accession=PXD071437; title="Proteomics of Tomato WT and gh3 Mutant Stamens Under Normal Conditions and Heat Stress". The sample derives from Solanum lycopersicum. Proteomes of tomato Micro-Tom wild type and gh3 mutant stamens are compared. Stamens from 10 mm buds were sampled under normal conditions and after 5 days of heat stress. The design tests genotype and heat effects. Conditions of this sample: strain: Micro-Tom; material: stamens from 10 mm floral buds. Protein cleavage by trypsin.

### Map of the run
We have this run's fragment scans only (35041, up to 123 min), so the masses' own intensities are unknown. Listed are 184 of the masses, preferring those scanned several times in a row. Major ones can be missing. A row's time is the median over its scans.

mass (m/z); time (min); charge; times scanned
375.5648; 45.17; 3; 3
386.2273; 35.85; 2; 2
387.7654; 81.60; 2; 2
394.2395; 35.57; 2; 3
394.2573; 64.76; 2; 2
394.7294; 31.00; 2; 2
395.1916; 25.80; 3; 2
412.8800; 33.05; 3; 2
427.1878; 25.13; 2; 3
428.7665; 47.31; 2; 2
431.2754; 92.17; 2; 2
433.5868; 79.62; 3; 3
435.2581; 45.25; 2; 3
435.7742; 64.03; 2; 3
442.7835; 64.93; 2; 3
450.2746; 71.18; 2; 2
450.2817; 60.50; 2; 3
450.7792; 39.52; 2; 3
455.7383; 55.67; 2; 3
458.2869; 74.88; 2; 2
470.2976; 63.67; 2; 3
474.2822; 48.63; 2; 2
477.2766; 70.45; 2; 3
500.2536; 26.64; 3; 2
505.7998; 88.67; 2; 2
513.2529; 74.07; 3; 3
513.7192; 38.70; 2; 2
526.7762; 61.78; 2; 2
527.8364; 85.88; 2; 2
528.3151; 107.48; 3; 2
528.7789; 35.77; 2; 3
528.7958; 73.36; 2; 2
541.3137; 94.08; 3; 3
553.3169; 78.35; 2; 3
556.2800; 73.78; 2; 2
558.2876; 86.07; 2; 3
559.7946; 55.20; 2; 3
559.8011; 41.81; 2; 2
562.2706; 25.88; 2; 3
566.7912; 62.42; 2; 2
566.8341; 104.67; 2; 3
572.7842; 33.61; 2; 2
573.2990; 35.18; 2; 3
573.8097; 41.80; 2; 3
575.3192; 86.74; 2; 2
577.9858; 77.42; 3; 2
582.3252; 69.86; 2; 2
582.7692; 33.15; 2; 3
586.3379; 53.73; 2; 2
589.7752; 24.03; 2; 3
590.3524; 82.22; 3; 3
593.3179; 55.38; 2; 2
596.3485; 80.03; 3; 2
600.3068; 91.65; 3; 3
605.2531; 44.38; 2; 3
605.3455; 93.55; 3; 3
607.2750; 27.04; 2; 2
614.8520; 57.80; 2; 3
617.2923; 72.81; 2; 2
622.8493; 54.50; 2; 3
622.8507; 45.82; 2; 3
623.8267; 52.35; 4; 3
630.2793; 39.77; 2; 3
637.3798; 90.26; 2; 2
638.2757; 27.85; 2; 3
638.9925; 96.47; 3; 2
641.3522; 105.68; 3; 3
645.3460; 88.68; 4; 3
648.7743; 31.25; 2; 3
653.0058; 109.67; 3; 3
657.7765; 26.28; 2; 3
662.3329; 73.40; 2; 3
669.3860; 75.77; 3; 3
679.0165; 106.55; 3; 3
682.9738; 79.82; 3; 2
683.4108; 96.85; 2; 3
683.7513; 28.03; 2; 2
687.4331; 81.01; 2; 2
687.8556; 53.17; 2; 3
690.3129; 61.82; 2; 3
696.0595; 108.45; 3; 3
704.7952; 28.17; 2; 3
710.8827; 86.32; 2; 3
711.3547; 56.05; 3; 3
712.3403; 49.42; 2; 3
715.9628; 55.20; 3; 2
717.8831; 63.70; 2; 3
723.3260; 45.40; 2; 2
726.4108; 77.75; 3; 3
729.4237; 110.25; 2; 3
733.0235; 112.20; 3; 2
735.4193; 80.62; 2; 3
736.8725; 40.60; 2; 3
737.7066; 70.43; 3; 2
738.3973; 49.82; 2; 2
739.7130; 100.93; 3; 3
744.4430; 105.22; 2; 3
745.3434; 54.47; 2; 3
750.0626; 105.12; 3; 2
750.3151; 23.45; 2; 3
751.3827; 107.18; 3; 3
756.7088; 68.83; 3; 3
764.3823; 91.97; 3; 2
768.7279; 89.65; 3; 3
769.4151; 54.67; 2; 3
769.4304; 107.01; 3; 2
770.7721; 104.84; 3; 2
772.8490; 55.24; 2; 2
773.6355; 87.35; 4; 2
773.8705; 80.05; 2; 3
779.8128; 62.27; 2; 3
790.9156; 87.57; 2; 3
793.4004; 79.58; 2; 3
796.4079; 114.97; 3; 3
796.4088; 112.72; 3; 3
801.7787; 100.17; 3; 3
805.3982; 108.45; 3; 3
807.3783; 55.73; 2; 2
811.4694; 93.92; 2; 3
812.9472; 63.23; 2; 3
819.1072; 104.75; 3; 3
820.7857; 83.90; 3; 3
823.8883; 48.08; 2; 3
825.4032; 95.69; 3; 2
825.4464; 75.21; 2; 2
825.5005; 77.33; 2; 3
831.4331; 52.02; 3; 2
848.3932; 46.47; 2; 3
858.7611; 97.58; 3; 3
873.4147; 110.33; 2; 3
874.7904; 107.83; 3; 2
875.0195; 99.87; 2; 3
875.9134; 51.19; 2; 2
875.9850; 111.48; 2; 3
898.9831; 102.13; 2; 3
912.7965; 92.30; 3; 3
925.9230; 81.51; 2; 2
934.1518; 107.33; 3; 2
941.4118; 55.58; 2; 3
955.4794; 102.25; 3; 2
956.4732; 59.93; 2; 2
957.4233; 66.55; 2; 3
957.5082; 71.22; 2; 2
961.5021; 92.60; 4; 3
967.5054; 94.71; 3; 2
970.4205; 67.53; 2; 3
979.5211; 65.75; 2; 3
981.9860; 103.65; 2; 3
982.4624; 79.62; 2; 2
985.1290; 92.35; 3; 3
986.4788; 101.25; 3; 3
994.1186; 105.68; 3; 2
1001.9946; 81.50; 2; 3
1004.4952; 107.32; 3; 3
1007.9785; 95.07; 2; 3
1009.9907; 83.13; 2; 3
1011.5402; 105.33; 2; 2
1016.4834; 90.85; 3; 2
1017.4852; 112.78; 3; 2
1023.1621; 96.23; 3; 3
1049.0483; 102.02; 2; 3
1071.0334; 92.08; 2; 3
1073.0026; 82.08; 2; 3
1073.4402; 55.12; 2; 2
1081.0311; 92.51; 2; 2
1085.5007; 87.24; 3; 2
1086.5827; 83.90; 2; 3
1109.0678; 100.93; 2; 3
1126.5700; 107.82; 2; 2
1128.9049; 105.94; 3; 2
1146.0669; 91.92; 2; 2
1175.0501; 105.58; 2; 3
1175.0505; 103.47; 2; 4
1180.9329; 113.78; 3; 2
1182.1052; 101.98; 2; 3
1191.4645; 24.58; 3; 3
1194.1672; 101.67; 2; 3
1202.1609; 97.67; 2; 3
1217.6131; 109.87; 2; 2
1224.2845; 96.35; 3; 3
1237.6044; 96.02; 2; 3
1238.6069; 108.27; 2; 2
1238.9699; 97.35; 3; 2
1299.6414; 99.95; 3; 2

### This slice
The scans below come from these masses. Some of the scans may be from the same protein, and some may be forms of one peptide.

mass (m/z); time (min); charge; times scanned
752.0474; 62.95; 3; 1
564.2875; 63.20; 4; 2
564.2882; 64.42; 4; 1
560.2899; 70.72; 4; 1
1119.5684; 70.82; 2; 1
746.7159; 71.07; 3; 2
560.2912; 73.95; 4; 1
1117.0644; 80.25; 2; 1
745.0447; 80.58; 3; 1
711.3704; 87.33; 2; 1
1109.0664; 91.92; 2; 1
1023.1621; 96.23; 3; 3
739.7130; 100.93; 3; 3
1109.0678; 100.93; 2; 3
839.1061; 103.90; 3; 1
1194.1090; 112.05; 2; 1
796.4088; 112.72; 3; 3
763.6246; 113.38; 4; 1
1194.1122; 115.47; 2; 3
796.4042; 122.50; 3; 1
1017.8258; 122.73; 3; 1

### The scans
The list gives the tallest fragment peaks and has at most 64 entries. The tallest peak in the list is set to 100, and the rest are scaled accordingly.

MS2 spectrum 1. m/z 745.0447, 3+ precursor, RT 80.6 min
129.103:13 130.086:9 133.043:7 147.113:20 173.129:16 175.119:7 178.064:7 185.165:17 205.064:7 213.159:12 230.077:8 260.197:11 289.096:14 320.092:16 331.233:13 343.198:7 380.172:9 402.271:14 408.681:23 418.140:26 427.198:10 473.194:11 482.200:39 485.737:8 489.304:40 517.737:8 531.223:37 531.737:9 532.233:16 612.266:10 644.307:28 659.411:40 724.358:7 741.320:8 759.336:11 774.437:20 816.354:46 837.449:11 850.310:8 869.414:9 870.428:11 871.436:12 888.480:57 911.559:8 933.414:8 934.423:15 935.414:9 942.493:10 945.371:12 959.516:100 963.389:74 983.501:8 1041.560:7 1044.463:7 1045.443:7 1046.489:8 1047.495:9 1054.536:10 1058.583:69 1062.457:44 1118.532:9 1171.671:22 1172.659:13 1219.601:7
Peak annotations:
147.113 → y1 +K
260.197 → y2 +I
331.233 → y3 +A
402.271 → y4 +A
489.304 → y5 +S
659.411 → y7 +GI
774.437 → y8 +D
888.480 → y9 +N
959.516 → y10 +A
1058.583 → y11 +V
1171.671 → y12 +L
289.096 → b2 +C(+57.02)Q
418.140 → b3 +E
531.223 → b4 +L
644.307 → b5 +I
759.336 → b6 +D
816.354 → b7 +G
963.389 → b8 +M(+15.99)
1062.457 → b9 +V
129.103 → y1-H2O
130.086 → y1-NH3
942.493 → y10-NH3
1041.560 → y11-NH3
741.320 → b6-H2O
945.371 → b8-H2O
1045.443 → b9-NH3
133.043 → a1
185.165 → internal VL-CO
205.064 → internal GM(+15.99)
213.159 → internal VL
230.077 → internal ND
320.092 → internal DGM(+15.99)
343.198 → internal ISAA
Interpretation: C(+57.02)QELIDGM(+15.99)VLVANDGISAAIK
Conf.: confident, 99%
From: Threonine dehydratase 2 biosynthetic, chloroplastic (TD2, P25306)

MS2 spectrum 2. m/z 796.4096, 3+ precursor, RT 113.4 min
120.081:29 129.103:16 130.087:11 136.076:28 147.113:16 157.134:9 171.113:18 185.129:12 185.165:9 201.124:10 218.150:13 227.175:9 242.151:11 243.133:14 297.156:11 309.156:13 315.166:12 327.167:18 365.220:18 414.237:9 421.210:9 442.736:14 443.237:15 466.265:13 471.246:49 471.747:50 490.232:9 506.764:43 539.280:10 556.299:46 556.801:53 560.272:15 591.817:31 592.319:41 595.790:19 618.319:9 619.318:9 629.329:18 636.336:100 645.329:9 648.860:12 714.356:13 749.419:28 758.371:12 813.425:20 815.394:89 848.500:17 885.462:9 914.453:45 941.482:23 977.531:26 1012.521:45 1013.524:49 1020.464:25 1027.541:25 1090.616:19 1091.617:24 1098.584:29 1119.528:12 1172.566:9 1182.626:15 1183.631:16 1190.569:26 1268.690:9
Peak annotations:
147.113 → y1 +K
218.150 → y2 +A
365.220 → y3 +F
466.265 → y4 +T
629.329 → y5 +Y
758.371 → y6 +E
815.394 → y7 +G
914.453 → y8 +V
1027.541 → y9 +L
1098.584 → y10 +A
1268.690 → y12 +AV
201.124 → b2 +LS
315.166 → b3 +N
414.237 → b4 +V
1020.464 → b10
1119.528 → b11 +V
1190.569 → b12 +A
129.103 → y1-H2O
130.087 → y1-NH3
297.156 → b3-H2O
1172.566 → b12-H2O
242.151 → internal AVA
120.081 → imm F
136.076 → imm Y
Interpretation: LSNVDTFADGVAVALVGEYTFAK
Conf.: confident, 99%
From: Threonine dehydratase 2 biosynthetic, chloroplastic (TD2, P25306)

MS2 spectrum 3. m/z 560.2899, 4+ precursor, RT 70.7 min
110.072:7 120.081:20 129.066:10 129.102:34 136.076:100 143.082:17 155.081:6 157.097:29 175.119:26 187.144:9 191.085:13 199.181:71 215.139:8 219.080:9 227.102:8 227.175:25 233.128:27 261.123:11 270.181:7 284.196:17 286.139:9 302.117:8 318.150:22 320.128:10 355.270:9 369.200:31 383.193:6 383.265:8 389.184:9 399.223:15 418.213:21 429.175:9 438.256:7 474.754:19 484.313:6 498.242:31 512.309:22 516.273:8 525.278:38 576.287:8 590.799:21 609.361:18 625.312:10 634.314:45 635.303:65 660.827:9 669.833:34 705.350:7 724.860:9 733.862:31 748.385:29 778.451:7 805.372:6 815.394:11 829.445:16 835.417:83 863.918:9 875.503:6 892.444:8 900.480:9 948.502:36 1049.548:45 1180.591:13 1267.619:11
Peak annotations:
175.119 → y1 +R
369.200 → y3 +GH
498.242 → y4 +E
635.303 → y5 +H
318.150 → y5²⁺
748.385 → y6 +L
835.417 → y7 +S
418.213 → y7²⁺
948.502 → y8 +L
474.754 → y8²⁺
1049.548 → y9 +T
525.278 → y9²⁺
1180.591 → y10 +M
590.799 → y10²⁺
1267.619 → y11 +S
634.314 → y11²⁺
669.833 → y12²⁺ +A
705.350 → y13²⁺ +A
733.862 → y14²⁺ +G
815.394 → y15²⁺ +Y
863.918 → y16²⁺ +P
576.287 → y16³⁺
227.175 → b2 +II
284.196 → b3 +G
383.265 → b4 +V
512.309 → b5 +E
609.361 → b6 +P
829.445 → b8 +YG
900.480 → b9 +A
516.273 → y9-H2O²⁺
625.312 → y11-H2O²⁺
660.827 → y12-H2O²⁺
724.860 → y14-H2O²⁺
199.181 → a2
355.270 → a4
484.313 → a5
129.066 → internal GA
129.102 → internal GV-CO
143.082 → internal AA
157.097 → internal GV
187.144 → internal TL-CO
191.085 → internal SM-CO
215.139 → internal TL
219.080 → internal SM
227.102 → internal EP
233.128 → internal PY-CO
261.123 → internal PY
270.181 → internal IGV
286.139 → internal GVE
302.117 → internal SMT-H2O
320.128 → internal SMT
383.193 → internal GVEP
389.184 → internal PYGA
399.223 → internal IGVE
110.072 → imm H
136.076 → imm Y
Interpretation: IIGVEPYGAASMTLSLHEGHR
Conf.: confident, 99%
From: Threonine dehydratase 2 biosynthetic, chloroplastic (TD2, P25306)

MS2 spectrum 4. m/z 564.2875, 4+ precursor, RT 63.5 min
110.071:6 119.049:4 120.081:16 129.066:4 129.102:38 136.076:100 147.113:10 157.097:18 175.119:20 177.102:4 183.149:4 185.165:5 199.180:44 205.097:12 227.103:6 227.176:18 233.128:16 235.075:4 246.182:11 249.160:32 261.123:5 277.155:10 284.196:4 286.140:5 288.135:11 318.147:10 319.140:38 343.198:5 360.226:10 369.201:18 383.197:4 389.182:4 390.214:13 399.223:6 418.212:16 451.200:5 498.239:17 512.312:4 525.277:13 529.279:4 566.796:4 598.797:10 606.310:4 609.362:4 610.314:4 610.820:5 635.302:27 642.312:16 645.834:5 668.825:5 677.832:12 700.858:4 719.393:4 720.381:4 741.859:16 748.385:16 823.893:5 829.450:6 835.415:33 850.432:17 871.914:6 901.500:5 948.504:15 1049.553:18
Relative to scan 3, the neutral mass is about 15.99 Da heavier. Recurring here: scan 3's y4, y5, y6, y7, y7²⁺, y8, y9 and y9²⁺. Shifted by that mass, divided by the ion's charge: scan 3's y10²⁺ to 598.797, y11²⁺ to 642.312, y12²⁺ to 677.832, y14²⁺ to 741.859, y16²⁺ to 871.914.
Peak annotations:
175.119 → y1 +R
369.201 → y3 +GH
498.239 → y4 +E
635.302 → y5 +H
748.385 → y6 +L
835.415 → y7 +S
418.212 → y7²⁺
948.504 → y8 +L
1049.553 → y9 +T
525.277 → y9²⁺
598.797 → y10²⁺ +M(+15.99)
642.312 → y11²⁺ +S
677.832 → y12²⁺ +A
741.859 → y14²⁺ +GA
871.914 → y16²⁺ +PY
227.176 → b2 +II
284.196 → b3 +G
512.312 → b5 +VE
609.362 → b6 +P
829.450 → b8 +YG
566.796 → y10-CH4SO²⁺
610.314 → y11-CH4SO²⁺
645.834 → y12-CH4SO²⁺
668.825 → y12-H2O²⁺
199.180 → a2
129.066 → internal GA
129.102 → internal GV-CO
157.097 → internal GV
227.103 → internal EP
233.128 → internal PY-CO
235.075 → internal SM(+15.99)
261.123 → internal PY
286.140 → internal GVE
318.147 → internal PYG
389.182 → internal PYGA
399.223 → internal IGVE
110.071 → imm H
136.076 → imm Y
610.820 → y11-CH4SO²⁺+i
Interpretation: IIGVEPYGAASM(+15.99)TLSLHEGHR
Conf.: confident, 99%
From: Threonine dehydratase 2 biosynthetic, chloroplastic (TD2, P25306)

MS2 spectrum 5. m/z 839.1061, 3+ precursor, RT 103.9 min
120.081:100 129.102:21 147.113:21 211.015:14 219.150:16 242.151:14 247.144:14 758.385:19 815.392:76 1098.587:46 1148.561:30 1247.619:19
Relative to scan 2, the neutral mass is about 128.09 Da heavier. Shared peaks include scan 2's y1, y6, y7 and y10. Shifted by that mass: scan 2's b10 to 1148.561 (b11 here), b11 to 1247.619 (b12 here).
Peak annotations:
147.113 → y1 +K
758.385 → y6
815.392 → y7 +G
1098.587 → y10 +ALV
1148.561 → b11
1247.619 → b12 +V
129.102 → y1-H2O
242.151 → internal AVA
120.081 → imm F
Interpretation: KLSNVDTFADGVAVALVGEYTFAK
Conf.: probable, 90%
From: Threonine dehydratase 2 biosynthetic, chloroplastic (TD2, P25306)

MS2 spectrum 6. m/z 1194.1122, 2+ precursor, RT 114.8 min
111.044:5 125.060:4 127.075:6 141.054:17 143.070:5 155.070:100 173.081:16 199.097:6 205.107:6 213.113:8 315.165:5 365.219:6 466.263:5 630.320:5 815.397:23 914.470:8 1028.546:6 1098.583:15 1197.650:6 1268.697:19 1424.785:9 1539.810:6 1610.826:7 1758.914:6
Same neutral mass as scan 2, in a different charge state. Recurring here: scan 2's b3, y3, y4, y7, y8, y10 and y12.
Peak annotations:
365.219 → y3 +FAK
466.263 → y4 +T
815.397 → y7 +GEY
914.470 → y8 +V
1098.583 → y10 +AL
1197.650 → y11 +V
1268.697 → y12 +A
1424.785 → y14 +GV
1539.810 → y15 +D
1610.826 → y16 +A
315.165 → b3 +LSN
630.320 → b6 +VDT
1758.914 → b18
Interpretation: LSNVDTFADGVAVALVGEYTFAK
Conf.: confident, 99%
From: Threonine dehydratase 2 biosynthetic, chloroplastic (TD2, P25306)

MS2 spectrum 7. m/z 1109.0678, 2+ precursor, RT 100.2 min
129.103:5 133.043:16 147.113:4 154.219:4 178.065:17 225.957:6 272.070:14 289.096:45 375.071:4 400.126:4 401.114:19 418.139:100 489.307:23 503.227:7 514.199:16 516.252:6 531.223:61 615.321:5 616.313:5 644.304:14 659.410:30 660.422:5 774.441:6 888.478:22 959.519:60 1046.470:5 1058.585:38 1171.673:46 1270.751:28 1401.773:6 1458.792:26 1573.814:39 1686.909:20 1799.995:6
Compared with scan 1, this peptide measures about 15.99 Da lighter. Shared peaks include that scan's y1, y5, y7, y8, y9, y10, y11 and y12. Shifted by that mass: that scan's b9 to 1046.470.
Peak annotations:
147.113 → y1 +K
489.307 → y5
659.410 → y7 +GI
774.441 → y8 +D
888.478 → y9 +N
959.519 → y10 +A
1058.585 → y11 +V
1171.673 → y12 +L
1270.751 → y13 +V
1401.773 → y14 +M
1458.792 → y15 +G
1573.814 → y16 +D
1686.909 → y17 +I
1799.995 → y18 +L
289.096 → b2 +C(+57.02)Q
418.139 → b3 +E
531.223 → b4 +L
644.304 → b5 +I
1046.470 → b9
129.103 → y1-H2O
272.070 → b2-NH3
400.126 → b3-H2O
401.114 → b3-NH3
514.199 → b4-NH3
133.043 → a1
503.227 → a4
616.313 → a5
Interpretation: C(+57.02)QELIDGMVLVANDGISAAIK
Conf.: confident, 99%
From: Threonine dehydratase 2 biosynthetic, chloroplastic (TD2, P25306)

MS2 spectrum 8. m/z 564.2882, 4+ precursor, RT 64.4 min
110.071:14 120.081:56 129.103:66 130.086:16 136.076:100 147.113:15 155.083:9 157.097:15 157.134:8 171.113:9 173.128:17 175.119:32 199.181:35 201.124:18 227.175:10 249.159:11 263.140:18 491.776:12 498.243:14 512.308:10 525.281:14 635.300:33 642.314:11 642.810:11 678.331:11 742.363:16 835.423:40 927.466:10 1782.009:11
The same precursor as scan 4. Recurring here: that scan's b2, b5, y1, y4, y5, y7, y9²⁺ and y11²⁺.
Peak annotations:
175.119 → y1 +R
498.243 → y4 +EGH
635.300 → y5 +H
835.423 → y7 +SL
525.281 → y9²⁺ +TL
642.314 → y11²⁺ +SM(+15.99)
227.175 → b2 +II
512.308 → b5 +GVE
199.181 → a2
129.103 → internal GV-CO
157.097 → internal GV
171.113 → internal IG
173.128 → internal LS-CO
201.124 → internal LS
110.071 → imm H
136.076 → imm Y
642.810 → y11²⁺+i
Interpretation: IIGVEPYGAASM(+15.99)TLSLHEGHR
Conf.: probable, 90%
From: Threonine dehydratase 2 biosynthetic, chloroplastic (TD2, P25306)

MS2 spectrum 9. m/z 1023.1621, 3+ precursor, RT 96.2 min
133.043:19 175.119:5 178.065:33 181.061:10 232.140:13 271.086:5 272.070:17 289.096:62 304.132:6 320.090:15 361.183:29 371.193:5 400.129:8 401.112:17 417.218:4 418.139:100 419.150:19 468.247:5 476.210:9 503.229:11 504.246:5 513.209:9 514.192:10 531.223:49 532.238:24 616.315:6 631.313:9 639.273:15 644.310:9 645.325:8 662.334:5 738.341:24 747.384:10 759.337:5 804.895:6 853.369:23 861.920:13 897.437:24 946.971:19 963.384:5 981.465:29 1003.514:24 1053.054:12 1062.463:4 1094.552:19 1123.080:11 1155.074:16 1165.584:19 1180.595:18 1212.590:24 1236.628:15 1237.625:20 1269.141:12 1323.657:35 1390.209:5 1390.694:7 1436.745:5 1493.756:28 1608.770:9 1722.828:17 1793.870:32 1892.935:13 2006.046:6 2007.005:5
Relative to scan 1, the neutral mass is about 834.35 Da heavier. Recurring here: that scan's b2, b3, b4, b5, b6, b8 and b9. Moved by the same mass: scan 1's y1 to 981.465 (y8 here), y2 to 1094.552 (y9 here), y3 to 1165.584 (y10 here), y4 to 1236.628 (y11 here), y5 to 1323.657 (y12 here).
Peak annotations:
175.119 → y1 +R
232.140 → y2 +G
361.183 → y3 +E
476.210 → y4 +D
639.273 → y5 +Y
738.341 → y6 +V
853.369 → y7 +D
981.465 → y8 +K
1094.552 → y9 +I
1165.584 → y10 +A
1236.628 → y11 +A
1323.657 → y12 +S
662.334 → y12²⁺
1436.745 → y13 +I
1493.756 → y14 +G
747.384 → y14²⁺
804.895 → y15²⁺ +D
1722.828 → y16 +N
861.920 → y16²⁺
1793.870 → y17 +A
897.437 → y17²⁺
1892.935 → y18 +V
946.971 → y18²⁺
1003.514 → y19²⁺ +L
1053.054 → y20²⁺ +V
1155.074 → y22²⁺ +GM(+15.99)
1212.590 → y23²⁺ +D
1269.141 → y24²⁺ +I
1390.209 → y26²⁺ +EL
289.096 → b2 +C(+57.02)Q
418.139 → b3 +E
531.223 → b4 +L
644.310 → b5 +I
759.337 → b6 +D
963.384 → b8 +GM(+15.99)
1062.463 → b9 +V
1123.080 → y22-CH4SO²⁺
1180.595 → y23-CH4SO²⁺
271.086 → b2-H2O
272.070 → b2-NH3
400.129 → b3-H2O
401.112 → b3-NH3
513.209 → b4-H2O
514.192 → b4-NH3
133.043 → a1
503.229 → a4
616.315 → a5
304.132 → internal GM(+15.99)V
320.090 → internal DGM(+15.99)
371.193 → internal QEL
417.218 → internal GM(+15.99)VL
1237.625 → y11+i
Interpretation: C(+57.02)QELIDGM(+15.99)VLVANDGISAAIKDVYDEGR
Conf.: confident, 99%
From: Threonine dehydratase 2 biosynthetic, chloroplastic (TD2, P25306)

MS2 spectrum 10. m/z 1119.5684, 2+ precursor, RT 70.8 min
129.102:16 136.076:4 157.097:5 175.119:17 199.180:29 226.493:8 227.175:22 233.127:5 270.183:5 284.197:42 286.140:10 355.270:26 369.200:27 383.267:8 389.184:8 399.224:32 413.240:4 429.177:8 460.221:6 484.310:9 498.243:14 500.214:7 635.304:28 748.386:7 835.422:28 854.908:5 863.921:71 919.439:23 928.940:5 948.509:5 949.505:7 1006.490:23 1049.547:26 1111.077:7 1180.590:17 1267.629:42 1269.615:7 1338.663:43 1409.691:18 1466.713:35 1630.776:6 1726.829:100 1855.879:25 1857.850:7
The same neutral mass as scan 3, at another charge and at about the same time. Shared peaks include that scan's y5, y6, y7, y8, y9, y10, y11 and y16²⁺.
Peak annotations:
175.119 → y1 +R
369.200 → y3 +GH
498.243 → y4 +E
635.304 → y5 +H
748.386 → y6 +L
835.422 → y7 +S
948.509 → y8 +L
1049.547 → y9 +T
1180.590 → y10 +M
1267.629 → y11 +S
1338.663 → y12 +A
1409.691 → y13 +A
1466.713 → y14 +G
1726.829 → y16 +PY
863.921 → y16²⁺
1855.879 → y17 +E
1006.490 → y19²⁺ +GV
227.175 → b2 +II
284.197 → b3 +G
383.267 → b4 +V
854.908 → y16-H2O²⁺
919.439 → y17-H2O²⁺
199.180 → a2
355.270 → a4
129.102 → internal GV-CO
157.097 → internal GV
270.183 → internal IGV
286.140 → internal GVE
389.184 → internal PYGA
399.224 → internal IGVE
460.221 → internal PYGAA
136.076 → imm Y
Interpretation: IIGVEPYGAASMTLSLHEGHR
Conf.: confident, 99%
From: Threonine dehydratase 2 biosynthetic, chloroplastic (TD2, P25306)

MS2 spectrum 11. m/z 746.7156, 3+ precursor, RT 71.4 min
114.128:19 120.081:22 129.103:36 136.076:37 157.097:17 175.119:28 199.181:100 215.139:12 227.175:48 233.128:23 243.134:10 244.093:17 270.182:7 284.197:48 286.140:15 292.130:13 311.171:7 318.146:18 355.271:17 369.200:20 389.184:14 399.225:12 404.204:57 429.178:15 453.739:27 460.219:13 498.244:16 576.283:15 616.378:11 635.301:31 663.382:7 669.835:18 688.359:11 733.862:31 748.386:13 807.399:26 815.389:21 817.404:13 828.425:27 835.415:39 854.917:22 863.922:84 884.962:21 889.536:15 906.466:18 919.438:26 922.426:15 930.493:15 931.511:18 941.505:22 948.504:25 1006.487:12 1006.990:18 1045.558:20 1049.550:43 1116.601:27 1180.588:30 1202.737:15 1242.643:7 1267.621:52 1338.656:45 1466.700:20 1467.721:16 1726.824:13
The same neutral mass as scan 10, in a different charge state. Shared peaks include scan 10's y8, y9, y10, y11, y12, y16, y16²⁺ and y19²⁺.
Peak annotations:
175.119 → y1 +R
369.200 → y3 +GH
498.244 → y4 +E
635.301 → y5 +H
748.386 → y6 +L
835.415 → y7 +S
948.504 → y8 +L
1049.550 → y9 +T
1180.588 → y10 +M
1267.621 → y11 +S
1338.656 → y12 +A
669.835 → y12²⁺
733.862 → y14²⁺ +GA
815.389 → y15²⁺ +Y
1726.824 → y16 +P
863.922 → y16²⁺
1006.487 → y19²⁺ +GVE
227.175 → b2 +II
284.197 → b3 +G
817.404 → y7-H2O
930.493 → y8-H2O
854.917 → y16-H2O²⁺
919.438 → y17-H2O²⁺
199.181 → a2
129.103 → internal GV-CO
157.097 → internal GV
215.139 → internal TL
270.182 → internal IGV
286.140 → internal GVE
292.130 → internal YGA
318.146 → internal PYG
389.184 → internal PYGA
399.225 → internal IGVE
460.219 → internal PYGAA
136.076 → imm Y
1006.990 → y19²⁺+i
Interpretation: IIGVEPYGAASMTLSLHEGHR
Conf.: confident, 99%
From: Threonine dehydratase 2 biosynthetic, chloroplastic (TD2, P25306)

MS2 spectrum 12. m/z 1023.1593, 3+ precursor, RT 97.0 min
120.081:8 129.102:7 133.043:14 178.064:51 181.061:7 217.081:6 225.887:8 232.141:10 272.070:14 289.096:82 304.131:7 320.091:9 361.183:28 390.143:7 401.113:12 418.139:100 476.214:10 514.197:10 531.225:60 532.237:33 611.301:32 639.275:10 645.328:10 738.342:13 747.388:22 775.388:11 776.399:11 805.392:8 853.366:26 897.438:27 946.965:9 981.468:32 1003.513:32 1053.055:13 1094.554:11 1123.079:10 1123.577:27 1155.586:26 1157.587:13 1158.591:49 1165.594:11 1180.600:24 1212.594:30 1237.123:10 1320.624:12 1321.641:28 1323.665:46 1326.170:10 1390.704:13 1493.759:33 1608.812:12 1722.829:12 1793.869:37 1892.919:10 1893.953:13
The same precursor as scan 9. Recurring here: that scan's y16, y17, y17²⁺, y18, y18²⁺, y19²⁺, y20²⁺ and y23²⁺.
Peak annotations:
232.141 → y2 +GR
361.183 → y3 +E
476.214 → y4 +D
639.275 → y5 +Y
738.342 → y6 +V
853.366 → y7 +D
981.468 → y8 +K
1094.554 → y9 +I
1165.594 → y10 +A
1323.665 → y12 +SA
1493.759 → y14 +GI
747.388 → y14²⁺
1722.829 → y16 +ND
1793.869 → y17 +A
897.438 → y17²⁺
1892.919 → y18 +V
946.965 → y18²⁺
1003.513 → y19²⁺ +L
1053.055 → y20²⁺ +V
1212.594 → y23²⁺ +DGM(+15.99)
289.096 → b2 +C(+57.02)Q
418.139 → b3 +E
531.225 → b4 +L
272.070 → b2-NH3
401.113 → b3-NH3
514.197 → b4-NH3
133.043 → a1
390.143 → a3
304.131 → internal GM(+15.99)V
320.091 → internal DGM(+15.99)
Interpretation: C(+57.02)QELIDGM(+15.99)VLVANDGISAAIKDVYDEGR
Conf.: confident, 99%
From: Threonine dehydratase 2 biosynthetic, chloroplastic (TD2, P25306)

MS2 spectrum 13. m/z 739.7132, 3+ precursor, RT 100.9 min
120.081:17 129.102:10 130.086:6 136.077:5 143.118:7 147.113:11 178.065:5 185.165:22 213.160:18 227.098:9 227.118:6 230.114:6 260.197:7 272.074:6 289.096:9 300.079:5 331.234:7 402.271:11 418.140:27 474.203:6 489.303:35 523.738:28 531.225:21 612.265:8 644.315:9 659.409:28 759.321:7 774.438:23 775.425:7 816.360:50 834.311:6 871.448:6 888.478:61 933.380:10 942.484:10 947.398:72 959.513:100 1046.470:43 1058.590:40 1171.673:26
The same neutral mass as scan 7, in a different charge state. Shared peaks include that scan's y1, y5, y7, y8, y9, y10, y11 and y12.
Peak annotations:
147.113 → y1 +K
260.197 → y2 +I
331.234 → y3 +A
402.271 → y4 +A
489.303 → y5 +S
659.409 → y7 +GI
774.438 → y8 +D
888.478 → y9 +N
959.513 → y10 +A
1058.590 → y11 +V
1171.673 → y12 +L
289.096 → b2 +C(+57.02)Q
418.140 → b3 +E
531.225 → b4 +L
644.315 → b5 +I
816.360 → b7 +DG
947.398 → b8 +M
1046.470 → b9 +V
129.102 → y1-H2O
130.086 → y1-NH3
871.448 → y9-NH3
942.484 → y10-NH3
272.074 → b2-NH3
185.165 → internal VL-CO
213.160 → internal VL
230.114 → internal SAA
Interpretation: C(+57.02)QELIDGMVLVANDGISAAIK
Conf.: confident, 99%
From: Threonine dehydratase 2 biosynthetic, chloroplastic (TD2, P25306)

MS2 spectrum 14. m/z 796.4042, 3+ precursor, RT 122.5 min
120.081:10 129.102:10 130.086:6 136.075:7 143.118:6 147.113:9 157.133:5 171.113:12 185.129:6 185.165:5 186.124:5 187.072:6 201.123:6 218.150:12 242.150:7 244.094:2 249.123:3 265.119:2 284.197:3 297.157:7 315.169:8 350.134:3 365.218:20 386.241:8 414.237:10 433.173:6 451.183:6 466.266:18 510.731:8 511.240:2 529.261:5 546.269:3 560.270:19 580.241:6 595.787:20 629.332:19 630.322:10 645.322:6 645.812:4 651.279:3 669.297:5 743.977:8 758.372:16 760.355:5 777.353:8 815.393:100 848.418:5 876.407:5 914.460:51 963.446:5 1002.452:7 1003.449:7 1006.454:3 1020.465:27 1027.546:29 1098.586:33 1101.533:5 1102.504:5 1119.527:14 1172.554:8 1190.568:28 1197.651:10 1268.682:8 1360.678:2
Same precursor as scan 2, but 9 min later. The peaks in common include that scan's y4, y5, y6, y7, y8, y9, y10 and y12.
Peak annotations:
147.113 → y1 +K
218.150 → y2 +A
365.218 → y3 +F
466.266 → y4 +T
629.332 → y5 +Y
758.372 → y6 +E
815.393 → y7 +G
914.460 → y8 +V
1027.546 → y9 +L
1098.586 → y10 +A
1197.651 → y11 +V
1268.682 → y12 +A
201.123 → b2 +LS
315.169 → b3 +N
414.237 → b4 +V
529.261 → b5 +D
848.418 → b8 +TFA
963.446 → b9 +D
1020.465 → b10 +G
1119.527 → b11 +V
1190.568 → b12 +A
1360.678 → b14 +VA
129.102 → y1-H2O
130.086 → y1-NH3
297.157 → b3-H2O
760.355 → b7-NH3
1002.452 → b10-H2O
1102.504 → b11-NH3
1172.554 → b12-H2O
386.241 → a4
143.118 → internal VA-CO
157.133 → internal AL-CO
171.113 → internal VA
185.129 → internal AL
187.072 → internal AD
242.150 → internal AVA
244.094 → internal ADG
249.123 → internal TF
265.119 → internal YT
284.197 → internal VAL
350.134 → internal GEY
451.183 → internal GEYT
120.081 → imm F
136.075 → imm Y
1003.449 → b10-H2O+i
Interpretation: LSNVDTFADGVAVALVGEYTFAK
Conf.: probable, 90%
From: Threonine dehydratase 2 biosynthetic, chloroplastic (TD2, P25306)

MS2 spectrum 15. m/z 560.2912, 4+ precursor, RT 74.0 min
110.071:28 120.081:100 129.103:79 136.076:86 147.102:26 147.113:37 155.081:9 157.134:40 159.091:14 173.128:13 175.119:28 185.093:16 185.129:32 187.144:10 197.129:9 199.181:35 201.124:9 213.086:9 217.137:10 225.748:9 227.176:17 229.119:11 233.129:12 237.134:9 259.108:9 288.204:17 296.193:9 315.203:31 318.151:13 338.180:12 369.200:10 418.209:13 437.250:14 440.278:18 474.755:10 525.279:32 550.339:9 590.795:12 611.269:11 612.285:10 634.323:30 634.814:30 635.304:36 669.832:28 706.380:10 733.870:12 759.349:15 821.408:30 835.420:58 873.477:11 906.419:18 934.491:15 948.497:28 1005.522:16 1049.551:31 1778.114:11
Same precursor as scan 3, but 3 min later. The peaks in common include that scan's y8, y8²⁺, y9, y9²⁺, y10²⁺, y11²⁺, y12²⁺ and y14²⁺.
Peak annotations:
175.119 → y1 +R
369.200 → y3 +GH
635.304 → y5 +HE
318.151 → y5²⁺
835.420 → y7 +SL
418.209 → y7²⁺
948.497 → y8 +L
474.755 → y8²⁺
1049.551 → y9 +T
525.279 → y9²⁺
590.795 → y10²⁺ +M
634.323 → y11²⁺ +S
669.832 → y12²⁺ +A
733.870 → y14²⁺ +GA
227.176 → b2 +II
199.181 → a2
173.128 → internal LS-CO
201.124 → internal LS
229.119 → internal VE
338.180 → internal SLH
110.071 → imm H
136.076 → imm Y
Interpretation: IIGVEPYGAASMTLSLHEGHR
Conf.: confident, 99%
From: Threonine dehydratase 2 biosynthetic, chloroplastic (TD2, P25306)

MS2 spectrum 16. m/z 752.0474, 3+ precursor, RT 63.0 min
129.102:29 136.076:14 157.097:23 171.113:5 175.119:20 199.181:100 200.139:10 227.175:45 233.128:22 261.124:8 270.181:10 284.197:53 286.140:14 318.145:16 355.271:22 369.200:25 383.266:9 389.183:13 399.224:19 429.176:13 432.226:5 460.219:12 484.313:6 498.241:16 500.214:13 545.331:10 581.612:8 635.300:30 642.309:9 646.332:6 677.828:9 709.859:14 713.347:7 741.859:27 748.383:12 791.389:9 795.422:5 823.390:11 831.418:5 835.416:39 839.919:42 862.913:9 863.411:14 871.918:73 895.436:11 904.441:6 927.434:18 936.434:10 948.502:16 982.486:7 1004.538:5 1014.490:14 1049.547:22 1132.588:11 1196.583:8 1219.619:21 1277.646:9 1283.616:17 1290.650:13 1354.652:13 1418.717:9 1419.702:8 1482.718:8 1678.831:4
Same neutral mass as scan 4, at another charge. Shared peaks include that scan's y6, y7, y8, y9, y11²⁺, y12²⁺, y14²⁺ and y16²⁺.
Peak annotations:
175.119 → y1 +R
369.200 → y3 +GH
498.241 → y4 +E
635.300 → y5 +H
748.383 → y6 +L
835.416 → y7 +S
948.502 → y8 +L
1049.547 → y9 +T
1196.583 → y10 +M(+15.99)
1283.616 → y11 +S
642.309 → y11²⁺
1354.652 → y12 +A
677.828 → y12²⁺
713.347 → y13²⁺ +A
1482.718 → y14 +G
741.859 → y14²⁺
823.390 → y15²⁺ +Y
871.918 → y16²⁺ +P
936.434 → y17²⁺ +E
1014.490 → y19²⁺ +GV
227.175 → b2 +II
284.197 → b3 +G
383.266 → b4 +V
1419.702 → b14
1132.588 → y10-CH4SO
1219.619 → y11-CH4SO
1290.650 → y12-CH4SO
1418.717 → y14-CH4SO
709.859 → y14-CH4SO²⁺
791.389 → y15-CH4SO²⁺
1678.831 → y16-CH4SO
839.919 → y16-CH4SO²⁺
862.913 → y16-H2O²⁺
863.411 → y16-NH3²⁺
904.441 → y17-CH4SO²⁺
927.434 → y17-H2O²⁺
982.486 → y19-CH4SO²⁺
199.181 → a2
355.271 → a4
129.102 → internal GV-CO
157.097 → internal GV
171.113 → internal IG
233.128 → internal PY-CO
261.124 → internal PY
270.181 → internal IGV
286.140 → internal GVE
318.145 → internal PYG
389.183 → internal PYGA
399.224 → internal IGVE
460.219 → internal PYGAA
136.076 → imm Y
Interpretation: IIGVEPYGAASM(+15.99)TLSLHEGHR
Conf.: confident, 99%
From: Threonine dehydratase 2 biosynthetic, chloroplastic (TD2, P25306)

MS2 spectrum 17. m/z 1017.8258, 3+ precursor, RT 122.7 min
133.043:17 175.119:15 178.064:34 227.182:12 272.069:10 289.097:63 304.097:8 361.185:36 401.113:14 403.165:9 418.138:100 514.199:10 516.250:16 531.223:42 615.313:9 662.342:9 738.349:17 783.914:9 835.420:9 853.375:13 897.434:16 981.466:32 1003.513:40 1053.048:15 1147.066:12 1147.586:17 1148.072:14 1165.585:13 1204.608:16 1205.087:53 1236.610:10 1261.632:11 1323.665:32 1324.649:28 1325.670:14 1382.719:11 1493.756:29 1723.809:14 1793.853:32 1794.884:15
Relative to scan 12, this peptide measures about 16.00 Da lighter. The peaks in common include scan 12's y8, y10, y12, y14, y17, y17²⁺, y19²⁺ and y20²⁺. Moved by the same mass, divided by the ion's charge: that scan's y23²⁺ to 1204.608.
Peak annotations:
175.119 → y1 +R
361.185 → y3 +EG
738.349 → y6 +VYD
853.375 → y7 +D
981.466 → y8 +K
1165.585 → y10 +AI
1236.610 → y11 +A
1323.665 → y12 +S
662.342 → y12²⁺
1493.756 → y14 +GI
1793.853 → y17 +AND
897.434 → y17²⁺
1003.513 → y19²⁺ +LV
1053.048 → y20²⁺ +V
1147.066 → y22²⁺ +GM
1204.608 → y23²⁺ +D
289.097 → b2 +C(+57.02)Q
418.138 → b3 +E
531.223 → b4 +L
1147.586 → y10-H2O
272.069 → b2-NH3
401.113 → b3-NH3
514.199 → b4-NH3
133.043 → a1
304.097 → internal DGM
403.165 → internal DGMV
Interpretation: C(+57.02)QELIDGMVLVANDGISAAIKDVYDEGR
Conf.: confident, 99%
From: Threonine dehydratase 2 biosynthetic, chloroplastic (TD2, P25306)

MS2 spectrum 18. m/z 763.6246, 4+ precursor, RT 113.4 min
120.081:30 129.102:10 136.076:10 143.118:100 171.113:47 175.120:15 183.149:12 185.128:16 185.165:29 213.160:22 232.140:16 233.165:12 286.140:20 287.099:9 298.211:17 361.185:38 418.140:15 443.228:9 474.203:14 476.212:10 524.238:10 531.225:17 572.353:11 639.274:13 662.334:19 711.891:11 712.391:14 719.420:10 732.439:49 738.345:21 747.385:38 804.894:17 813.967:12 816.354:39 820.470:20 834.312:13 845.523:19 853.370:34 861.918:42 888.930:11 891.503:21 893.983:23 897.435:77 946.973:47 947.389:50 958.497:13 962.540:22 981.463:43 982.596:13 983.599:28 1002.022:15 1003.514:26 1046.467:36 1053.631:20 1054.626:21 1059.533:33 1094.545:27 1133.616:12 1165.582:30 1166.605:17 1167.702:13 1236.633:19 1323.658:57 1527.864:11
Same neutral mass as scan 17, at another charge, but 9 min earlier. The peaks in common include scan 17's y7, y8, y10, y11, y12, y12²⁺, y17²⁺ and y19²⁺.
Peak annotations:
175.120 → y1 +R
232.140 → y2 +G
361.185 → y3 +E
476.212 → y4 +D
639.274 → y5 +Y
738.345 → y6 +V
853.370 → y7 +D
981.463 → y8 +K
1094.545 → y9 +I
1165.582 → y10 +A
1236.633 → y11 +A
1323.658 → y12 +S
662.334 → y12²⁺
747.385 → y14²⁺ +GI
804.894 → y15²⁺ +D
861.918 → y16²⁺ +N
897.435 → y17²⁺ +A
946.973 → y18²⁺ +V
1003.514 → y19²⁺ +L
418.140 → b3 +C(+57.02)QE
531.225 → b4 +L
816.354 → b7 +IDG
947.389 → b8 +M
1046.467 → b9 +V
888.930 → y17-NH3²⁺
143.118 → internal VA-CO
171.113 → internal VA
185.128 → internal AI
185.165 → internal VL-CO
213.160 → internal VL
286.140 → internal IDG
287.099 → internal NDG
136.076 → imm Y
Interpretation: C(+57.02)QELIDGMVLVANDGISAAIKDVYDEGR
Conf.: confident, 99%
From: Threonine dehydratase 2 biosynthetic, chloroplastic (TD2, P25306)

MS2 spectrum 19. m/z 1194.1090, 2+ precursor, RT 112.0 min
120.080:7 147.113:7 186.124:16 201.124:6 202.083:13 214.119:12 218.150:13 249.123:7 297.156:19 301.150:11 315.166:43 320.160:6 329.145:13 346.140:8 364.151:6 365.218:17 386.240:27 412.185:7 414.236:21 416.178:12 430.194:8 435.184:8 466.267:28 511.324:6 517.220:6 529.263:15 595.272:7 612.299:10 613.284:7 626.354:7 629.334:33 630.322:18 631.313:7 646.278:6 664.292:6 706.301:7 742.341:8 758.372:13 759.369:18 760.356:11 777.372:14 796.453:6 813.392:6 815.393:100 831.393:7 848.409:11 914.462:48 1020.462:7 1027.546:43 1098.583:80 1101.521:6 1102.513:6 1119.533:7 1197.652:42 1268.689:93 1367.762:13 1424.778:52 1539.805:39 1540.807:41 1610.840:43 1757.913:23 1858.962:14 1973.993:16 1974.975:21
The same neutral mass as scan 2, at another charge. Shared peaks include that scan's y4, y5, y6, y7, y8, y9, y10 and y12.
Peak annotations:
147.113 → y1 +K
218.150 → y2 +A
365.218 → y3 +F
466.267 → y4 +T
629.334 → y5 +Y
758.372 → y6 +E
815.393 → y7 +G
914.462 → y8 +V
1027.546 → y9 +L
1098.583 → y10 +A
1197.652 → y11 +V
1268.689 → y12 +A
1367.762 → y13 +V
1424.778 → y14 +G
1539.805 → y15 +D
1610.840 → y16 +A
1757.913 → y17 +F
1858.962 → y18 +T
1973.993 → y19 +D
201.124 → b2 +LS
315.166 → b3 +N
414.236 → b4 +V
529.263 → b5 +D
777.372 → b7 +TF
848.409 → b8 +A
1020.462 → b10 +DG
1119.533 → b11 +V
297.156 → b3-H2O
612.299 → b6-H2O
613.284 → b6-NH3
759.369 → b7-H2O
760.356 → b7-NH3
831.393 → b8-NH3
1101.521 → b11-H2O
1102.513 → b11-NH3
386.240 → a4
186.124 → internal NV-CO
202.083 → internal SN
214.119 → internal NV
249.123 → internal TF
301.150 → internal SNV
320.160 → internal TFA
329.145 → internal NVD
346.140 → internal DTF-H2O
364.151 → internal DTF
412.185 → internal YTF
416.178 → internal SNVD
430.194 → internal NVDT
435.184 → internal DTFA
120.080 → imm F
1540.807 → y15+i
Interpretation: LSNVDTFADGVAVALVGEYTFAK
Conf.: confident, 99%
From: Threonine dehydratase 2 biosynthetic, chloroplastic (TD2, P25306)

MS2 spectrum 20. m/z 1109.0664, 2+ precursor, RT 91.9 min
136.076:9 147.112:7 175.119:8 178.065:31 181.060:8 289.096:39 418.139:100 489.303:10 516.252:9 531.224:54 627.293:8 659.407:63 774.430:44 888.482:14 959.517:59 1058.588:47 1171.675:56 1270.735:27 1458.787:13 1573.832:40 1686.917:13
Same neutral mass as scan 13, in a different charge state, but 9 min earlier. Shared peaks include scan 13's y1, y5, y7, y8, y9, y10, y11 and y12.
Peak annotations:
147.112 → y1 +K
489.303 → y5
659.407 → y7 +GI
774.430 → y8 +D
888.482 → y9 +N
959.517 → y10 +A
1058.588 → y11 +V
1171.675 → y12 +L
1270.735 → y13 +V
1458.787 → y15 +GM
1573.832 → y16 +D
1686.917 → y17 +I
289.096 → b2 +C(+57.02)Q
418.139 → b3 +E
531.224 → b4 +L
627.293 → b5-NH3
Interpretation: C(+57.02)QELIDGMVLVANDGISAAIK
Conf.: confident, 99%
From: Threonine dehydratase 2 biosynthetic, chloroplastic (TD2, P25306)

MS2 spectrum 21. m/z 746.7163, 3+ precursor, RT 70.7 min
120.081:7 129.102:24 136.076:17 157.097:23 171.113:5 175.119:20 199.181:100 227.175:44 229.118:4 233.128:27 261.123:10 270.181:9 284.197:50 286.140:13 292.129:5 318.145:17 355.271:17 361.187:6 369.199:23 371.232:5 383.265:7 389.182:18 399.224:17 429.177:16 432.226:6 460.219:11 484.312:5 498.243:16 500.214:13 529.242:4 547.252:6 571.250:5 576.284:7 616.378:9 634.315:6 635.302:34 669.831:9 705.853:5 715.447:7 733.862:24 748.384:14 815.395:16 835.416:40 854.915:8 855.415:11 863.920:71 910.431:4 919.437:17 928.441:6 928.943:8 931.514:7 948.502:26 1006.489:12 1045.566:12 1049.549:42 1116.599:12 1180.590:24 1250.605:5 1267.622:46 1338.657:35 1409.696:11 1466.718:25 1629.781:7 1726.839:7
Same precursor as scan 11. The peaks in common include scan 11's y11, y12, y12²⁺, y14²⁺, y15²⁺, y16, y16²⁺ and y19²⁺.
Peak annotations:
175.119 → y1 +R
369.199 → y3 +GH
498.243 → y4 +E
635.302 → y5 +H
748.384 → y6 +L
835.416 → y7 +S
948.502 → y8 +L
1049.549 → y9 +T
1180.590 → y10 +M
1267.622 → y11 +S
634.315 → y11²⁺
1338.657 → y12 +A
669.831 → y12²⁺
1409.696 → y13 +A
1466.718 → y14 +G
733.862 → y14²⁺
1629.781 → y15 +Y
815.395 → y15²⁺
1726.839 → y16 +P
863.920 → y16²⁺
928.441 → y17²⁺ +E
1006.489 → y19²⁺ +GV
227.175 → b2 +II
284.197 → b3 +G
383.265 → b4 +V
1250.605 → y11-NH3
854.915 → y16-H2O²⁺
855.415 → y16-NH3²⁺
919.437 → y17-H2O²⁺
199.181 → a2
355.271 → a4
129.102 → internal GV-CO
157.097 → internal GV
171.113 → internal IG
229.118 → internal VE
233.128 → internal PY-CO
261.123 → internal PY
270.181 → internal IGV
286.140 → internal GVE
292.129 → internal YGA
318.145 → internal PYG
389.182 → internal PYGA
399.224 → internal IGVE
460.219 → internal PYGAA
547.252 → internal PYGAAS
136.076 → imm Y
928.943 → y17²⁺+i
Interpretation: IIGVEPYGAASMTLSLHEGHR
Conf.: confident, 99%
From: Threonine dehydratase 2 biosynthetic, chloroplastic (TD2, P25306)
Looks chimeric with: FTQANSEVSALLGR, 2+, precursor 746.89. Ions: y6 616.378, y7 715.447, y10 1045.566, y11 1116.599

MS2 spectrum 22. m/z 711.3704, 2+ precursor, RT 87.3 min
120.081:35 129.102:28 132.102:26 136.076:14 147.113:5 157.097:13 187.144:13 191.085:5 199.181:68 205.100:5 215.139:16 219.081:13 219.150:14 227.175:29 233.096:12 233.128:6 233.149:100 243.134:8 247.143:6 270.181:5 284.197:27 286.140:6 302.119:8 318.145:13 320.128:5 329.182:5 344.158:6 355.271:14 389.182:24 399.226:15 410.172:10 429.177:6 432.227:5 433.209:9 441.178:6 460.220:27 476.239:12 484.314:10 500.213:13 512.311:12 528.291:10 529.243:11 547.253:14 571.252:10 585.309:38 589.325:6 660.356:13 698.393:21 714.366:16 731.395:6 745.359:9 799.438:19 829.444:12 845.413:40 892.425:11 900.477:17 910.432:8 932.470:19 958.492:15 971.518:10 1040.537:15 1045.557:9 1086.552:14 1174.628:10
Compared with scan 10, this peptide measures about 816.40 Da lighter. Shared peaks include that scan's b2 and b3. Moved by the same mass: that scan's y9 to 233.149 (y2 here), y16 to 910.432 (y9 here).
Peak annotations:
132.102 → y1 +L
233.149 → y2 +T
910.432 → y9
227.175 → b2 +II
284.197 → b3 +G
512.311 → b5 +VE
829.444 → b8 +PYG
900.477 → b9 +A
971.518 → b10 +A
215.139 → y2-H2O
433.209 → y4-H2O
892.425 → y9-H2O
1040.537 → b11-H2O
199.181 → a2
484.314 → a5
270.181 → internal IGV
286.140 → internal GVE
302.119 → internal SMT-H2O
318.145 → internal PYG
320.128 → internal SMT
389.182 → internal PYGA
399.226 → internal IGVE
460.220 → internal PYGAA
547.253 → internal PYGAAS
136.076 → imm Y
Interpretation: IIGVEPYGAASMTL
Conf.: confident, 99%
From: Threonine dehydratase 2 biosynthetic, chloroplastic (TD2, P25306)

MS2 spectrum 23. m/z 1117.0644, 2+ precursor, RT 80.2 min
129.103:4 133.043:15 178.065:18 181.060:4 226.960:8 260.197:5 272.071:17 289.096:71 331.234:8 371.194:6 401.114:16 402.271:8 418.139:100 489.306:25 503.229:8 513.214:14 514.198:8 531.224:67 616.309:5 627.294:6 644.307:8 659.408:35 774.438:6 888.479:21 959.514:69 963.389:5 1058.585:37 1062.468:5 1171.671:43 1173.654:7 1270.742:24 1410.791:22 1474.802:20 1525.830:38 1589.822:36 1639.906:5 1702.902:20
The same neutral mass as scan 1, in a different charge state and at about the same time. Shared peaks include that scan's y4, y5, y7, y8, y9, y10, y11 and y12.
Peak annotations:
260.197 → y2 +IK
331.234 → y3 +A
402.271 → y4 +A
489.306 → y5 +S
659.408 → y7 +GI
774.438 → y8 +D
888.479 → y9 +N
959.514 → y10 +A
1058.585 → y11 +V
1171.671 → y12 +L
1270.742 → y13 +V
1474.802 → y15 +GM(+15.99)
1589.822 → y16 +D
1702.902 → y17 +I
289.096 → b2 +C(+57.02)Q
418.139 → b3 +E
531.224 → b4 +L
644.307 → b5 +I
963.389 → b8 +DGM(+15.99)
1062.468 → b9 +V
129.103 → y1-H2O
1410.791 → y15-CH4SO
1525.830 → y16-CH4SO
272.071 → b2-NH3
401.114 → b3-NH3
513.214 → b4-H2O
514.198 → b4-NH3
133.043 → a1
503.229 → a4
616.309 → a5
371.194 → internal QEL
Interpretation: C(+57.02)QELIDGM(+15.99)VLVANDGISAAIK
Conf.: confident, 99%
From: Threonine dehydratase 2 biosynthetic, chloroplastic (TD2, P25306)

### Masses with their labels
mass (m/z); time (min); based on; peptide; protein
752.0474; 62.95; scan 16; IIGVEPYGAASM(+15.99)TLSLHEGHR; TD2
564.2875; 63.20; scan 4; IIGVEPYGAASM(+15.99)TLSLHEGHR; TD2
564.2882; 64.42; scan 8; IIGVEPYGAASM(+15.99)TLSLHEGHR; TD2
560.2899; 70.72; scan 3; IIGVEPYGAASMTLSLHEGHR; TD2
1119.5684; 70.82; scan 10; IIGVEPYGAASMTLSLHEGHR; TD2
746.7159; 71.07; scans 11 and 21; IIGVEPYGAASMTLSLHEGHR; TD2
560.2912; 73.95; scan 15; IIGVEPYGAASMTLSLHEGHR; TD2
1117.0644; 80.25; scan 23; C(+57.02)QELIDGM(+15.99)VLVANDGISAAIK; TD2
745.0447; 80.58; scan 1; C(+57.02)QELIDGM(+15.99)VLVANDGISAAIK; TD2
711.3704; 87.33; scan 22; IIGVEPYGAASMTL; TD2
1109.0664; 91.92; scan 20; C(+57.02)QELIDGMVLVANDGISAAIK; TD2
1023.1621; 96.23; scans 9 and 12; C(+57.02)QELIDGM(+15.99)VLVANDGISAAIKDVYDEGR; TD2
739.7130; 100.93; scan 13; C(+57.02)QELIDGMVLVANDGISAAIK; TD2
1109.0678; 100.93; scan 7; C(+57.02)QELIDGMVLVANDGISAAIK; TD2
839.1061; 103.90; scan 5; KLSNVDTFADGVAVALVGEYTFAK; TD2
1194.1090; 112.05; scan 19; LSNVDTFADGVAVALVGEYTFAK; TD2
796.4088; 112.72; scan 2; LSNVDTFADGVAVALVGEYTFAK; TD2
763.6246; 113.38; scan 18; C(+57.02)QELIDGMVLVANDGISAAIKDVYDEGR; TD2
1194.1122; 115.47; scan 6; LSNVDTFADGVAVALVGEYTFAK; TD2
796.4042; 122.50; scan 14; LSNVDTFADGVAVALVGEYTFAK; TD2
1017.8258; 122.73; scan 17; C(+57.02)QELIDGMVLVANDGISAAIKDVYDEGR; TD2

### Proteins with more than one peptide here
- Scans 1, 2, 3, 4, 5, 6, 7, 8, 9, 10, 11, 12, 13, 14, 15, 16, 17, 18, 19, 20, 21, 22 and 23: 6 peptides of Threonine dehydratase 2 biosynthetic, chloroplastic (TD2, P25306). These scans cover residues 290-310 and 312-363 of its 595 residues.